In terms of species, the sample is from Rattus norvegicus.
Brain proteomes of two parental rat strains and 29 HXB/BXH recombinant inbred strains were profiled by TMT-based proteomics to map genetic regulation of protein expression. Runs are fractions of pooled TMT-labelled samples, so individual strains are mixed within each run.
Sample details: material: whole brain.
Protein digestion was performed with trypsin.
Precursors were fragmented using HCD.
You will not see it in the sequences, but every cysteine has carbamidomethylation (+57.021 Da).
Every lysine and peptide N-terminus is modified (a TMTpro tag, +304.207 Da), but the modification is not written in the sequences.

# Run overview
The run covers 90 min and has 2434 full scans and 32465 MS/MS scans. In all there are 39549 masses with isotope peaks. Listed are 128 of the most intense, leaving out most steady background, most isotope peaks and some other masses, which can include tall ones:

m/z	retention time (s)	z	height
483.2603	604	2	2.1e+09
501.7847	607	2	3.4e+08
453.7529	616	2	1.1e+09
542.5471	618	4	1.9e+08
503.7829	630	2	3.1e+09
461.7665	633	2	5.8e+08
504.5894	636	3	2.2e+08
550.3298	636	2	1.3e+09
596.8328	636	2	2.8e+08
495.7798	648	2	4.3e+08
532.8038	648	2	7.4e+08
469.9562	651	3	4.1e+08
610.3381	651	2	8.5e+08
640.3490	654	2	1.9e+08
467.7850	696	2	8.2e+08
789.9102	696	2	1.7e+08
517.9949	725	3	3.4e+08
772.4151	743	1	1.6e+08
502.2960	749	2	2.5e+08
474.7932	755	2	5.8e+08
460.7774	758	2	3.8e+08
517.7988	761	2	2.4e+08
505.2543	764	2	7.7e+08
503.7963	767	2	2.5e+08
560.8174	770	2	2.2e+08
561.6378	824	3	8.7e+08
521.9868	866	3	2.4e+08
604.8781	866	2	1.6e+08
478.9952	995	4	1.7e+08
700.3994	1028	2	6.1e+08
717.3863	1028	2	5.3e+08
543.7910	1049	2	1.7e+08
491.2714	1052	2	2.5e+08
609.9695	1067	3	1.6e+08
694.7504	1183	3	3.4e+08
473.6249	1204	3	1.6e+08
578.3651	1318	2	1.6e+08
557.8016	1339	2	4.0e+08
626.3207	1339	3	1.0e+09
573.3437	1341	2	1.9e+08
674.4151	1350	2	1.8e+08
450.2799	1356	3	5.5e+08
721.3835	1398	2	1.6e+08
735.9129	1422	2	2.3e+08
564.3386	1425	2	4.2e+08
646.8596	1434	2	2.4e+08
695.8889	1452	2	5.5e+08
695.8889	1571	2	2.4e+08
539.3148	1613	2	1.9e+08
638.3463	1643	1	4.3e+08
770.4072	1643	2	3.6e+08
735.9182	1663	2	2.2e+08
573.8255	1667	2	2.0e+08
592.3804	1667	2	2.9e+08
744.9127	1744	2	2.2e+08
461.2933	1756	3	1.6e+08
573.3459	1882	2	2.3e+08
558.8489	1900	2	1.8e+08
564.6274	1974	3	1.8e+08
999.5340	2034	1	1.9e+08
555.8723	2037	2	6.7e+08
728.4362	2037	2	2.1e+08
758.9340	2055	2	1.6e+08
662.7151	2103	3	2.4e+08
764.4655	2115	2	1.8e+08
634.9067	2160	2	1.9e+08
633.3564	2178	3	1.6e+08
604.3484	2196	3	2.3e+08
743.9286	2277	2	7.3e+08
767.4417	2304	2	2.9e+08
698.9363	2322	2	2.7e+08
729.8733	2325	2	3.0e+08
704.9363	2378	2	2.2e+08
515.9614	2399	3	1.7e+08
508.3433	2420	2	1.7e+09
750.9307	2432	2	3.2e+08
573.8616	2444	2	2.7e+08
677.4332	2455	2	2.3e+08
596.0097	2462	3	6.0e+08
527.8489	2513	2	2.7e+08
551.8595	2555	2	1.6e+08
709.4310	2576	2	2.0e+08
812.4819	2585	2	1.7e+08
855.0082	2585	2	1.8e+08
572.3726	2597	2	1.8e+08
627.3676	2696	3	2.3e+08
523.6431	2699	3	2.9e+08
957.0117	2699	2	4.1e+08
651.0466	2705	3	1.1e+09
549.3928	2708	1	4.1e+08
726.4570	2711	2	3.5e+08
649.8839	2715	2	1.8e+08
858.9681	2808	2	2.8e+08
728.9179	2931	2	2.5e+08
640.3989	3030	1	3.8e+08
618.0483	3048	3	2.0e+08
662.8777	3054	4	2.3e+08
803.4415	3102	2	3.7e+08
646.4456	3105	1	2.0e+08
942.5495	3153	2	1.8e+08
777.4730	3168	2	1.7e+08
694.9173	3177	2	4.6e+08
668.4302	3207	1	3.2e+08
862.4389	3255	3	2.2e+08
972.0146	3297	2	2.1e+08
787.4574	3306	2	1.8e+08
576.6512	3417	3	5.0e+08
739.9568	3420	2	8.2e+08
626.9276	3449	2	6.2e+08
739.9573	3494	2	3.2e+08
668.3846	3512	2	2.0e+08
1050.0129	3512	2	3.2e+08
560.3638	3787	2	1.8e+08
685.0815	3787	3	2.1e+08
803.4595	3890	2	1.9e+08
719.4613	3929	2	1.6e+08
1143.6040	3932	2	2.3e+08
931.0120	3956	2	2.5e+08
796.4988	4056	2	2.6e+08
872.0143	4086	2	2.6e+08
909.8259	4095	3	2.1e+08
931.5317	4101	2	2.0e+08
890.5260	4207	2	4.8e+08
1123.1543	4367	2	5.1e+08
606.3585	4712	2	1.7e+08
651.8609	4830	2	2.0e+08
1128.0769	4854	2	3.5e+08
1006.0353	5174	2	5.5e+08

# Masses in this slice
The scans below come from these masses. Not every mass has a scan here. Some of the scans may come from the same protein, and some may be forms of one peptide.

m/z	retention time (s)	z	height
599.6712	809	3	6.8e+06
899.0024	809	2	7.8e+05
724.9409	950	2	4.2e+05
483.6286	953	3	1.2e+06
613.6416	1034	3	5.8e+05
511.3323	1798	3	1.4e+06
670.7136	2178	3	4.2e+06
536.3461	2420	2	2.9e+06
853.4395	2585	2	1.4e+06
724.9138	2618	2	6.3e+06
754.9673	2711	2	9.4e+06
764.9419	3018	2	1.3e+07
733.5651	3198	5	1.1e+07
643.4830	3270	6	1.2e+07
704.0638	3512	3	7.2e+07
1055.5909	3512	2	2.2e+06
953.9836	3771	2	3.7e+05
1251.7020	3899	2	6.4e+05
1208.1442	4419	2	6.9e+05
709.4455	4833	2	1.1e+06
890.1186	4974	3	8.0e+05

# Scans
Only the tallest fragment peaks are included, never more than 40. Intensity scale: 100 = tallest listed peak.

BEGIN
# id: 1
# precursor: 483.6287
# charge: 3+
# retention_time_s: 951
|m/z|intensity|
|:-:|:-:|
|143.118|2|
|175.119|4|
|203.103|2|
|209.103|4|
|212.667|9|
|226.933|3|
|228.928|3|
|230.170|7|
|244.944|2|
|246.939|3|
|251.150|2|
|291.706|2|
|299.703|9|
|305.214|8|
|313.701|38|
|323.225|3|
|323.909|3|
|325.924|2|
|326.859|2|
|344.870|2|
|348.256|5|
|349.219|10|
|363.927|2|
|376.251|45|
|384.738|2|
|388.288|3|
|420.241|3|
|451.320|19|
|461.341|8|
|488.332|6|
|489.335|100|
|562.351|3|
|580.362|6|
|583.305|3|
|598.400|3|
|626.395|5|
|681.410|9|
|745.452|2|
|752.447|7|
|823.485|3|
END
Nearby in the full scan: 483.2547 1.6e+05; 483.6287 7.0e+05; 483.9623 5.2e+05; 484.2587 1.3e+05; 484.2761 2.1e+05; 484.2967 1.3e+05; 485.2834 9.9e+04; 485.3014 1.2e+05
Match: ALHAATEK
Chance of being right: 0.99
From: CAP-Gly domain-containing linker protein 1 (Clip1, Q9JK25)
Assigned peaks: 489.335 (b2), 376.251 (b1), 313.701 (b3^2), 451.320 (y1), 349.219 (b4^2), 681.410 (y3), 461.341 (a2), 305.214 (intact tag), 752.447 (y4), 580.362 (y2), 626.395 (b3), 348.256 (a1), 209.103 (internal HA), 562.351 (y2-18), 823.485 (y5), 598.400 (a3), 251.150 (internal LH), 384.738 (b5^2)

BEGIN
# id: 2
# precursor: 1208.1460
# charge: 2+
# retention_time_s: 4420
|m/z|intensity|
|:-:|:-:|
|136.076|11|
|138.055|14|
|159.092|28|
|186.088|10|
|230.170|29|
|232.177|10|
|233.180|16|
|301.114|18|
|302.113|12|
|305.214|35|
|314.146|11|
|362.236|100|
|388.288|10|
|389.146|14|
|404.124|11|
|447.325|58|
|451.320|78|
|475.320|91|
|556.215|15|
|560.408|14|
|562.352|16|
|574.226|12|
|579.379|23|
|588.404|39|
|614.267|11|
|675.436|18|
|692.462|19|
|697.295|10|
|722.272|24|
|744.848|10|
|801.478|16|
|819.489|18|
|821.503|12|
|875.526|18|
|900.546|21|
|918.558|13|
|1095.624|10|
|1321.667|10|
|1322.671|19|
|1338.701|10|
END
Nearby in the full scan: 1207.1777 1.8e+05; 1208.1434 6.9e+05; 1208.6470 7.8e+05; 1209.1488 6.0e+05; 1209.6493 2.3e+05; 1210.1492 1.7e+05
Match: GIISGSVCQDLCELQK
Chance of being right: 0.99
From: Divergent protein kinase domain 1B (Dipk1b, Q5FVL3)
Assigned peaks: 362.236 (b1), 475.320 (b2), 451.320 (y1), 447.325 (a2), 588.404 (b3), 305.214 (intact tag), 579.379 (y2), 900.546 (b7-18), 692.462 (y3), 819.489 (b6), 675.436 (b4), 562.352 (y2-17), 801.478 (b6-18), 560.408 (a3), 389.146 (internal DLC), 918.558 (b7), 821.503 (y4), 404.124 (internal CQD), 1321.667 (b10)

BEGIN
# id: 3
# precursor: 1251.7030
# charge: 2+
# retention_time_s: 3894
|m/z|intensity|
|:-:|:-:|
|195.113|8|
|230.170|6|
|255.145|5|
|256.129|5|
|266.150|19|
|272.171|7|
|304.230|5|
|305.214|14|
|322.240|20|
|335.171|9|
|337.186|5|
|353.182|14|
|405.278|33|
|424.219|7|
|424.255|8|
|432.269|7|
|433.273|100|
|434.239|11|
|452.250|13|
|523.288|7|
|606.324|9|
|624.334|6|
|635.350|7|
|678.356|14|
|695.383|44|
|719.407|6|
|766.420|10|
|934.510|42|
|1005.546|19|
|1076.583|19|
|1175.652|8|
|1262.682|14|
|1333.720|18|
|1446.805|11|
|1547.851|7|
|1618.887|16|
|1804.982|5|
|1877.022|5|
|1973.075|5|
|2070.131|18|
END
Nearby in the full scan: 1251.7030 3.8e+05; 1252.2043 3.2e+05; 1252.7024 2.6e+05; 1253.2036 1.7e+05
Match: QPPASVATLASVAAPAAPPASAPR
Chance of being right: 0.99
From: Splicing factor, arginine/serine-rich 19 (Scaf1, Q63624)
Assigned peaks: 433.273 (b1), 695.383 (y7), 934.510 (y10), 405.278 (a1), 266.150 (internal PPA), 1076.583 (y12), 1005.546 (y11), 1333.720 (y15), 2070.131 (y23), 1618.887 (y18), 353.182 (internal PPAS), 678.356 (y7-17), 1262.682 (y14), 305.214 (intact tag), 452.250 (internal PPASV), 1446.805 (y16), 434.239 (internal PAAPP), 766.420 (y8), 1175.652 (y13), 195.113 (internal PP), 1547.851 (y17), 523.288 (internal PPASVA), 424.219 (internal PPASA), 272.171 (y2), 1973.075 (y22), 1804.982 (y20), 337.186 (internal PAAP), 256.129 (internal PAS), 255.145 (y2-17)

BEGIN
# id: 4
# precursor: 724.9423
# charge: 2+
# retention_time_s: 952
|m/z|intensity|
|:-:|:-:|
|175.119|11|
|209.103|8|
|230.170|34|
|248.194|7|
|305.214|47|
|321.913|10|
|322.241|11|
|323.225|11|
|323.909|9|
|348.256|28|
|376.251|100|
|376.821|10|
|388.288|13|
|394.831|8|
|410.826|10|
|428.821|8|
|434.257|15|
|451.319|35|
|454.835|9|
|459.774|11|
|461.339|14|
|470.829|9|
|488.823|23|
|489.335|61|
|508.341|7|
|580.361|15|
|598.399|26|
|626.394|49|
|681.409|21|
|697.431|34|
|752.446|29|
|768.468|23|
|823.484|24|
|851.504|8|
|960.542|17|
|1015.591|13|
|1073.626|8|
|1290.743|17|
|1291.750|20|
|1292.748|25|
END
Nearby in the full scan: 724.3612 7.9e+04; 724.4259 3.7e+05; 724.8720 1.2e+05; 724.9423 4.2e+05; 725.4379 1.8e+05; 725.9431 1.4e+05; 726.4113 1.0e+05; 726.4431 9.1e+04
The same neutral mass as scan 1, in a different charge state and at about the same time. Recurring here: scan 1's b1, b2, b3, y1, y2, y3, y4 and y5.
Match: ALHAATEK
Chance of being right: 0.99
From: CAP-Gly domain-containing linker protein 1 (Clip1, Q9JK25)
Assigned peaks: 376.251 (b1), 489.335 (b2), 626.394 (b3), 305.214 (intact tag), 451.319 (y1), 697.431 (b4), 752.446 (y4), 348.256 (a1), 598.399 (a3), 823.484 (y5), 768.468 (b5), 681.409 (y3), 960.542 (y6), 580.361 (y2), 461.339 (a2), 209.103 (internal HA), 1073.626 (y7), 851.504 (b6-18)

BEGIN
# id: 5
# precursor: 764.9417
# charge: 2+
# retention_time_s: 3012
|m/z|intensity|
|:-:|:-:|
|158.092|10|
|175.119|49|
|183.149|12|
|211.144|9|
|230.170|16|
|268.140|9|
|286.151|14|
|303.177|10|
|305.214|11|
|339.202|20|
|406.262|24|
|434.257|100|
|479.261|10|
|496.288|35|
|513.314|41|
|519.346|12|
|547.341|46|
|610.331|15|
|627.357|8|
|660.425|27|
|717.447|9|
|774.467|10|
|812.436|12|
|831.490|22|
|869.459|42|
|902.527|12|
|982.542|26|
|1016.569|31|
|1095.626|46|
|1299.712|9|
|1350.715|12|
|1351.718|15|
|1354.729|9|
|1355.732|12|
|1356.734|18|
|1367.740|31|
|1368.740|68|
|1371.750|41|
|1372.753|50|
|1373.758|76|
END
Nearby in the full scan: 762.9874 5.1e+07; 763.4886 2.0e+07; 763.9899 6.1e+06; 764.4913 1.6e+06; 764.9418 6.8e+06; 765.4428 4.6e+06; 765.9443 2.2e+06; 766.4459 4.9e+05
Match: ELLGGGANPLQR
Chance of being right: 0.99
From: Mitochondrial disaggregase (Clpb, Q9WTT2)
Assigned peaks: 434.257 (b1), 175.119 (y1), 1095.626 (y11), 547.341 (b2), 869.459 (y9), 513.314 (y4), 496.288 (y4-17), 1016.569 (b8), 660.425 (b3), 982.542 (y10), 406.262 (a1), 831.490 (b6), 339.202 (internal PLQ), 610.331 (y5-17), 286.151 (y2-17), 519.346 (a2), 183.149 (internal PL-28), 812.436 (y8), 902.527 (b7), 305.214 (intact tag), 774.467 (b5), 303.177 (y2), 158.092 (y1-17), 211.144 (internal PL), 717.447 (b4), 627.357 (y5)

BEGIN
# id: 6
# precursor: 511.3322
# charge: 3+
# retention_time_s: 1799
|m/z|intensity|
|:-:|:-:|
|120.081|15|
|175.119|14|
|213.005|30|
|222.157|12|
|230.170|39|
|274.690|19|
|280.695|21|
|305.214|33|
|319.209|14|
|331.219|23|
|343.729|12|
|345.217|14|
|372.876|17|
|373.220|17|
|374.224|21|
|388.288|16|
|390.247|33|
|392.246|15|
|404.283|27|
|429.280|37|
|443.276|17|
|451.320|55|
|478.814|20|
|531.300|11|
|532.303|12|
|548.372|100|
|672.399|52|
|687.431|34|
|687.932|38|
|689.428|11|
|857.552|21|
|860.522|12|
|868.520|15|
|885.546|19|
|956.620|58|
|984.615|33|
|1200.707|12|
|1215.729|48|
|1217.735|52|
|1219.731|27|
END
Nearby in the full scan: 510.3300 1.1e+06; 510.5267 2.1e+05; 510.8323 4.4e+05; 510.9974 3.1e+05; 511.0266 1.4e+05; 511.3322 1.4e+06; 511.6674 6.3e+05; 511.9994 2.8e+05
Match: VREPVVPK
Chance of being right: 0.99
From: von Willebrand factor A domain-containing protein 5A (Vwa5al1, D4A1U8)
Assigned peaks: 548.372 (y2), 956.620 (a6), 451.320 (y1), 672.399 (b3-17), 984.615 (b6), 305.214 (intact tag), 404.283 (b1), 280.695 (b2^2), 857.552 (a5), 274.690 (y2^2), 885.546 (b5), 443.276 (b5^2), 868.520 (b5-17), 345.217 (b3^2), 689.428 (b3)

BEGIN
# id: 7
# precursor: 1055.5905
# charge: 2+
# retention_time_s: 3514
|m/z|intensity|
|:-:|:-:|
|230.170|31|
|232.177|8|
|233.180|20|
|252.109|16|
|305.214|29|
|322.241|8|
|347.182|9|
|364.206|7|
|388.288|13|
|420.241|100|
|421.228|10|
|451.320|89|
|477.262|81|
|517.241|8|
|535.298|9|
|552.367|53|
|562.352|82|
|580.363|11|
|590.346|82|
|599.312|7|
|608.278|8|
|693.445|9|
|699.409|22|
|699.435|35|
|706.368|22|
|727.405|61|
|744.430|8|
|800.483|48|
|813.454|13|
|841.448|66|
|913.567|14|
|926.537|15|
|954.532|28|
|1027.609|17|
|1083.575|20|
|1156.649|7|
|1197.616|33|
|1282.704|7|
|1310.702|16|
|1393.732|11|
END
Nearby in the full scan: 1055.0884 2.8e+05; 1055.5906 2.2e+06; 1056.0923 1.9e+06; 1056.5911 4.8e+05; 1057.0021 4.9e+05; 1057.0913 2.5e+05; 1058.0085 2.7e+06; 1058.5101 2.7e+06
Match: DGIHNLENITFTK
Chance of being right: 0.99
From: Proteasome subunit beta type-2 (Psmb2, P40307)
Assigned peaks: 420.241 (b1), 451.320 (y1), 590.346 (b3), 562.352 (a3), 477.262 (b2), 841.448 (b5), 727.405 (b4), 552.367 (y2), 800.483 (y4), 699.435 (y3), 1197.616 (b8), 305.214 (intact tag), 954.532 (b6), 699.409 (a4), 1083.575 (b7), 1027.609 (y6), 252.109 (internal HN), 1310.702 (b9), 926.537 (a6), 913.567 (y5), 813.454 (a5), 1393.732 (b10-18), 1156.649 (y7), 1282.704 (a9), 599.312 (b8^2)

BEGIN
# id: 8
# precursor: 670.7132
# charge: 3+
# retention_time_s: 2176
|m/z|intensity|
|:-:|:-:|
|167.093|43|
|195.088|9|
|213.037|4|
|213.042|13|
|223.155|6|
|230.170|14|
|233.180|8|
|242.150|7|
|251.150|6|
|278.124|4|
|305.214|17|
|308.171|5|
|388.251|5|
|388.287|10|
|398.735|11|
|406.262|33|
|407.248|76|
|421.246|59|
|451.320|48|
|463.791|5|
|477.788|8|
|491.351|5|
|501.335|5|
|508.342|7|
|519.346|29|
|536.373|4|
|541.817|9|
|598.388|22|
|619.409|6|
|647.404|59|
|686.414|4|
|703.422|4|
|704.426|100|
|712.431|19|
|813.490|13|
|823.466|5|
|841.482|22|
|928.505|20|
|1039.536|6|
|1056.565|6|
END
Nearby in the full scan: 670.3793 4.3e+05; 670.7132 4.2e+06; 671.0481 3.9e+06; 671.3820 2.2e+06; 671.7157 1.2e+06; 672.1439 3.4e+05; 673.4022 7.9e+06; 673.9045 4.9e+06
Match: TIQGHLQSENFK
Chance of being right: 0.98
From: U2 snRNP-associated SURP motif-containing protein (U2surp, A0A8I5ZXP5)
Assigned peaks: 704.426 (b4), 421.246 (b5^2), 647.404 (b3), 451.320 (y1), 167.093 (internal GH-28), 406.262 (b1), 519.346 (b2), 841.482 (b5), 598.388 (y2), 928.505 (y5), 712.431 (y3), 305.214 (intact tag), 813.490 (a5), 195.088 (internal GH), 541.817 (b7^2), 477.788 (b6^2), 242.150 (internal IQ), 251.150 (internal HL), 619.409 (a3), 223.155 (internal HL-28), 1056.565 (y6), 1039.536 (y6-17), 501.335 (b2-18), 491.351 (a2), 823.466 (b5-18), 308.171 (internal GHL), 686.414 (b4-18)

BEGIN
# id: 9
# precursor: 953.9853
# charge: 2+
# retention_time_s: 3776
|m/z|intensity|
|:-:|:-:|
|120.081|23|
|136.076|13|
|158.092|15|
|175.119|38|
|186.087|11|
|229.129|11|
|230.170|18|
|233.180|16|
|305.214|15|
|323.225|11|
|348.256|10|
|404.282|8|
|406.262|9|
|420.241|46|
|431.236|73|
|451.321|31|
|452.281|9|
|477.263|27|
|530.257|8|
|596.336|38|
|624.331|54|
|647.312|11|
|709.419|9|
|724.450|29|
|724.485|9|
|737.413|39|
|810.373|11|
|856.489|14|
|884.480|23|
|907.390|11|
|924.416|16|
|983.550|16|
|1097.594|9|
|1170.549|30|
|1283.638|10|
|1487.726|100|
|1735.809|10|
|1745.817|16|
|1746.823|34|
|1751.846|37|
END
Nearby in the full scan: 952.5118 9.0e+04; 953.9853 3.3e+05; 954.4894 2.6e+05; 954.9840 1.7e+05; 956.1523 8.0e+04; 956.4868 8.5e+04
Match: DGFIFVNYSEGQAR
Chance of being right: 0.99
From: WD repeat and FYVE domain-containing protein 3 (Wdfy3, A0A8I6A7K7)
Assigned peaks: 1487.726 (y13), 431.236 (y4), 624.331 (b3), 420.241 (b1), 737.413 (b4), 596.336 (a3), 175.119 (y1), 1170.549 (y10), 477.263 (b2), 120.081 (immonium F), 884.480 (b5), 924.416 (y8), 983.550 (b6), 158.092 (y1-17), 305.214 (intact tag), 856.489 (a5), 136.076 (immonium Y), 186.087 (internal GQ), 647.312 (y6), 229.129 (y2-17), 907.390 (y8-17), 810.373 (y7), 1283.638 (y11), 1097.594 (b7), 709.419 (a4)

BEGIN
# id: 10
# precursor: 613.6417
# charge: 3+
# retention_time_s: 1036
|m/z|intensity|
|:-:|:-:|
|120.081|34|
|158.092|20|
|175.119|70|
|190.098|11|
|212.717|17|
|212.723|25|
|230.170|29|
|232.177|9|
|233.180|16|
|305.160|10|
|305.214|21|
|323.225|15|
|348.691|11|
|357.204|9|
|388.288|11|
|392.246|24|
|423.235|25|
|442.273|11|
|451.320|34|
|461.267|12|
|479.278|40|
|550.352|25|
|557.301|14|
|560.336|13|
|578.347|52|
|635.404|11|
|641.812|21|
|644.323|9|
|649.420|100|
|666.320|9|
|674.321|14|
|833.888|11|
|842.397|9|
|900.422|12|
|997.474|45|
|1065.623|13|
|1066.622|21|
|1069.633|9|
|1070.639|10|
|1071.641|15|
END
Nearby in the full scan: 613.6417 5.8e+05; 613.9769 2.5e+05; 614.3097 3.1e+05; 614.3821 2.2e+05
Match: HDREPSFNETFR
Chance of being right: 0.99
From: Protein piccolo (Pclo, Q9JKS6)
Assigned peaks: 175.119 (y1), 997.474 (y8), 120.081 (immonium F), 423.235 (y3), 305.214 (intact tag), 641.812 (y10^2), 158.092 (y1-17), 557.301 (b2), 900.422 (y7), 348.691 (b3-17^2), 442.273 (b1), 305.160 (y2-17), 357.204 (b3^2), 644.323 (b8^2), 666.320 (y5)

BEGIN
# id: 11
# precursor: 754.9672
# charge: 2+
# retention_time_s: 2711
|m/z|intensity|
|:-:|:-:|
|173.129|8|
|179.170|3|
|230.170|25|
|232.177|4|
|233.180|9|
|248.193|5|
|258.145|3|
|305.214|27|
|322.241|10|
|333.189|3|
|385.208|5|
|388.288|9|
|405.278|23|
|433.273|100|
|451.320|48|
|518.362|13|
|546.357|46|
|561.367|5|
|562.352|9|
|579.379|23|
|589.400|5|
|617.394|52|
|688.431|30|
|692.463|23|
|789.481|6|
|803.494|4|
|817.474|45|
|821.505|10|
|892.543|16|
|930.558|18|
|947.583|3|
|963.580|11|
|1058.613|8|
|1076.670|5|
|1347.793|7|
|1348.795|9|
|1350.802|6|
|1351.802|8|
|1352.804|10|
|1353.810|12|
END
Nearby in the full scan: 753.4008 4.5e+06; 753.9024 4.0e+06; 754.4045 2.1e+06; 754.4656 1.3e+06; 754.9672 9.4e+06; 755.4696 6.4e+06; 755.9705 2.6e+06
Match: QLAAELQK
Chance of being right: 0.99
From: Protein piccolo (Pclo, Q9JKS6)
Assigned peaks: 433.273 (b1), 617.394 (b3), 451.320 (y1), 546.357 (b2), 817.474 (b5), 688.431 (b4), 305.214 (intact tag), 692.463 (y3), 405.278 (a1), 579.379 (y2), 930.558 (b6), 892.543 (y5), 518.362 (a2), 963.580 (y6), 821.505 (y4), 562.352 (y2-17), 1058.613 (b7), 789.481 (a5), 385.208 (internal LAAE), 1076.670 (y7), 589.400 (a3), 561.367 (y2-18), 803.494 (y4-18)

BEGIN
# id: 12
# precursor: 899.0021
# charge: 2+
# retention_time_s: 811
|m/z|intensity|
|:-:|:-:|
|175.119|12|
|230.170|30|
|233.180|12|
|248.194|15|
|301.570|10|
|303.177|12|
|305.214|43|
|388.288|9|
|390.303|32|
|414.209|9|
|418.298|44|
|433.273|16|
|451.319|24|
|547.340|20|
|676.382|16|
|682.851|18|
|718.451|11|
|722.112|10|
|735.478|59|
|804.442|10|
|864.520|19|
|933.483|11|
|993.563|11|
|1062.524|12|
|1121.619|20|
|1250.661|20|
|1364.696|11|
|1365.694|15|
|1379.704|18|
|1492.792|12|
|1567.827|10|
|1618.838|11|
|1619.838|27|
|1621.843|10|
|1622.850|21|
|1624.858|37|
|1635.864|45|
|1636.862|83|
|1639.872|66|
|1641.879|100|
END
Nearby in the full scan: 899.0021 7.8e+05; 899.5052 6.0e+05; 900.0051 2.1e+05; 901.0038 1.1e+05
Match: IEEQEEQRK
Chance of being right: 0.99
From: Eukaryotic translation initiation factor 4 gamma, 3 (Eif4g3, A0A8I6A378)
Assigned peaks: 735.478 (y3), 418.298 (b1), 305.214 (intact tag), 390.303 (a1), 451.319 (y1), 547.340 (b2), 1121.619 (y6), 1250.661 (y7), 864.520 (y4), 1379.704 (y8), 676.382 (b3), 1062.524 (b6), 933.483 (b5), 993.563 (y5), 718.451 (y3-17), 804.442 (b4), 414.209 (internal EQR)

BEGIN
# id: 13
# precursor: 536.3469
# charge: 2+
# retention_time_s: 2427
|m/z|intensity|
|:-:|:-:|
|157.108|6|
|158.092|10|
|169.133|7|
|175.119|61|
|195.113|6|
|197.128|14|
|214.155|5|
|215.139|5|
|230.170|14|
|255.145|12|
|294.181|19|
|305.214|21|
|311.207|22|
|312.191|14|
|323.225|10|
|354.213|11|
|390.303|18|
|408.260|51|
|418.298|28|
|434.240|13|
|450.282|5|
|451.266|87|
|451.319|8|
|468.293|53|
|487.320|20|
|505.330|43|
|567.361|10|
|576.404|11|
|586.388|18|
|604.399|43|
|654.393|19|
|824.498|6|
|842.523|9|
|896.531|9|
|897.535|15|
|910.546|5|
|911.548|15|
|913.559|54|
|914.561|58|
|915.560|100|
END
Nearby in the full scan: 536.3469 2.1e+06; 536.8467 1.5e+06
Match: ISVPPVR
Chance of being right: 0.95
From: Dihydropyrimidinase-related protein 4 (Dpysl4, Q62951)
Assigned peaks: 451.266 (y4-17), 175.119 (y1), 468.293 (y4), 505.330 (b2), 604.399 (b3), 418.298 (b1), 305.214 (intact tag), 487.320 (b2-18), 654.393 (y6), 294.181 (internal VPP), 390.303 (a1), 586.388 (b3-18), 197.128 (internal VP), 354.213 (y3-17), 576.404 (a3), 158.092 (y1-17), 567.361 (y5), 169.133 (internal VP-28), 157.108 (y1-18), 195.113 (internal PP), 450.282 (y4-18)

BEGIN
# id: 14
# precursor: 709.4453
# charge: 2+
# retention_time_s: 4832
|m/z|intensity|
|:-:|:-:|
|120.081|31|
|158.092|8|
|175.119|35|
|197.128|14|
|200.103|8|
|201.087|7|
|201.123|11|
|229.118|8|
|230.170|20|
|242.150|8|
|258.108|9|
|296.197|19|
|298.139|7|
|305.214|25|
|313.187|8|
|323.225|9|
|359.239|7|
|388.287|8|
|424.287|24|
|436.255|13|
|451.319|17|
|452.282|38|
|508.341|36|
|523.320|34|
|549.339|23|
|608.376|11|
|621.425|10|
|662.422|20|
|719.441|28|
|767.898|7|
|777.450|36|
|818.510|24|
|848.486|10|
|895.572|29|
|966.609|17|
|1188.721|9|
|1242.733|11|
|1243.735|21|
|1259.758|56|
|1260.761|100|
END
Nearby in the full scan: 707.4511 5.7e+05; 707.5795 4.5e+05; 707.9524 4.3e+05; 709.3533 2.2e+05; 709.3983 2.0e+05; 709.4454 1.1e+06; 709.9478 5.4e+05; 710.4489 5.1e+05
Match: FAPVVLQALR
Chance of being right: 0.99
From: Threonine synthase-like 1 (Thnsl1, E9PTK4)
Assigned peaks: 452.282 (b1), 175.119 (y1), 523.320 (b2), 120.081 (immonium F), 895.572 (y8), 719.441 (b4), 305.214 (intact tag), 818.510 (b5), 424.287 (a1), 296.197 (internal PVV), 966.609 (y9), 608.376 (internal PVVLQA), 158.092 (y1-17), 313.187 (internal LQA), 359.239 (y3)

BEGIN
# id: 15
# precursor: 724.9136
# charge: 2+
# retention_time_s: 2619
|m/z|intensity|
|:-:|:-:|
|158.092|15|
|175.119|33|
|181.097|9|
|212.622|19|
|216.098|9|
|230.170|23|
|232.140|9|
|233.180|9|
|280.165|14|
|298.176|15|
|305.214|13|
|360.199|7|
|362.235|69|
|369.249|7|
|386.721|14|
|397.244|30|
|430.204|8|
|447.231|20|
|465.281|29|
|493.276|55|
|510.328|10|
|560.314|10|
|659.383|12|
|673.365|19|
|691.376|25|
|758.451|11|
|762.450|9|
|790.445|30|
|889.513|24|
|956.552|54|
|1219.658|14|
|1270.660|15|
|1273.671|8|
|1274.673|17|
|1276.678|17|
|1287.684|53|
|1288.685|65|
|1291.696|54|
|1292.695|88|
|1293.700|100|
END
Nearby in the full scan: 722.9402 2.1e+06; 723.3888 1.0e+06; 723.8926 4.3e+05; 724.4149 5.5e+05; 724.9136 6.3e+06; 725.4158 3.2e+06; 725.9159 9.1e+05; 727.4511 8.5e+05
Match: GMPTVVISQGR
Chance of being right: 0.99
From: Dihydropyrimidinase-related protein 4 (Dpysl4, Q62951)
Assigned peaks: 362.235 (b1), 493.276 (b2), 956.552 (y9), 175.119 (y1), 790.445 (b5), 397.244 (internal PTVV), 465.281 (a2), 691.376 (b4), 889.513 (b6), 447.231 (y4), 673.365 (b4-18), 298.176 (internal PTV), 158.092 (y1-17), 280.165 (internal PTV-18), 305.214 (intact tag), 659.383 (y6), 758.451 (y7), 510.328 (internal PTVVI), 560.314 (y5), 216.098 (internal SQ), 762.450 (a5), 232.140 (y2), 430.204 (y4-17), 360.199 (y3)

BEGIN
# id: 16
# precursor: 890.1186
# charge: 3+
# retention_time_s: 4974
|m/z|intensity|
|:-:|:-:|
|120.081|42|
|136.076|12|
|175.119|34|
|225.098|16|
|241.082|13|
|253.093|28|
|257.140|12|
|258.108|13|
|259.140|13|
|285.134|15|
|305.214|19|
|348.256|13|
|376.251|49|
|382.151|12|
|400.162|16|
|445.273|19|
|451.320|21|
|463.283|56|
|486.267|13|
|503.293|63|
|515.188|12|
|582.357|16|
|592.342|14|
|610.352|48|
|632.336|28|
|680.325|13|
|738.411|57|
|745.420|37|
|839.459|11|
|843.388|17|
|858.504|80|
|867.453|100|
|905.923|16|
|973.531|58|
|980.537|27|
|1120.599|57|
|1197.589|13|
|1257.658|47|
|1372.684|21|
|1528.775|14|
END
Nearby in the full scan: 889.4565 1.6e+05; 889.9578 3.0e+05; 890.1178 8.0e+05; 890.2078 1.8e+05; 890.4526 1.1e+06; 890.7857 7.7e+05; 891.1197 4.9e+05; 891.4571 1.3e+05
Match: ASFQELCGVDHFDIIENLTR
Chance of being right: 0.99
From: Kynurenine formamidase (Afmid, M0RC77)
Assigned peaks: 867.453 (b5), 858.504 (y7), 503.293 (y4), 973.531 (y8), 1120.599 (y9), 738.411 (b4), 463.283 (b2), 376.251 (b1), 610.352 (b3), 1257.658 (y10), 120.081 (immonium F), 745.420 (y6), 175.119 (y1), 632.336 (y5), 253.093 (internal DH), 980.537 (b6), 1372.684 (y11), 305.214 (intact tag), 445.273 (b2-18), 905.923 (b13^2), 225.098 (internal DH-28), 400.162 (internal DHF), 582.357 (a3), 285.134 (internal HF), 592.342 (b3-18), 1528.775 (y13), 258.108 (internal QE), 1197.589 (b8), 348.256 (a1), 259.140 (y2-17), 486.267 (y4-17), 515.188 (internal DHFD), 257.140 (internal HF-28), 839.459 (a5)

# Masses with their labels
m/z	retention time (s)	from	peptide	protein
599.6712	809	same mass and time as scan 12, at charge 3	IEEQEEQRK	Eif4g3
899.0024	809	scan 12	IEEQEEQRK	Eif4g3
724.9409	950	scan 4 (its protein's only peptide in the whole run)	ALHAATEK	Clip1 (rests on one peptide)
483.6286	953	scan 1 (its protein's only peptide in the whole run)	ALHAATEK	Clip1 (rests on one peptide)
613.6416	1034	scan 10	HDREPSFNETFR	Pclo
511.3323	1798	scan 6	VREPVVPK	Vwa5al1
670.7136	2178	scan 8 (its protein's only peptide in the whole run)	TIQGHLQSENFK	U2surp (rests on one peptide)
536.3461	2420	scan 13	ISVPPVR	Dpysl4
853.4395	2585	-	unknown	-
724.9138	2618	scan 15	GMPTVVISQGR	Dpysl4
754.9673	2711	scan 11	QLAAELQK	Pclo
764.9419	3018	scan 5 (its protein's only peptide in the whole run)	ELLGGGANPLQR	Clpb (rests on one peptide)
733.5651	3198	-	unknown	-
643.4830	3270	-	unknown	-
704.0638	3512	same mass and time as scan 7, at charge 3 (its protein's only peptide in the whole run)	DGIHNLENITFTK	Psmb2 (rests on one peptide)
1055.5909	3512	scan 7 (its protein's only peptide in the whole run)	DGIHNLENITFTK	Psmb2 (rests on one peptide)
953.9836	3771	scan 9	DGFIFVNYSEGQAR	Wdfy3
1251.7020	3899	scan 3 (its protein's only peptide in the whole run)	QPPASVATLASVAAPAAPPASAPR	Scaf1 (rests on one peptide)
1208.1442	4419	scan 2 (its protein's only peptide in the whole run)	GIISGSVCQDLCELQK	Dipk1b (rests on one peptide)
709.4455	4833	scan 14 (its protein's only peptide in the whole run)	FAPVVLQALR	Thnsl1 (rests on one peptide)
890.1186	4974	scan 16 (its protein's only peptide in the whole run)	ASFQELCGVDHFDIIENLTR	Afmid (rests on one peptide)

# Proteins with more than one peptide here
- Scans 10 and 11: 2 peptides of Protein piccolo (Pclo, Q9JKS6). These scans cover residues 4568-4575 and 5017-5028 of its 5085 residues.
- Scans 13 and 15: 2 peptides of Dihydropyrimidinase-related protein 4 (Dpysl4, Q62951). These scans cover residues 433-443 and 518-524 of its 564 residues.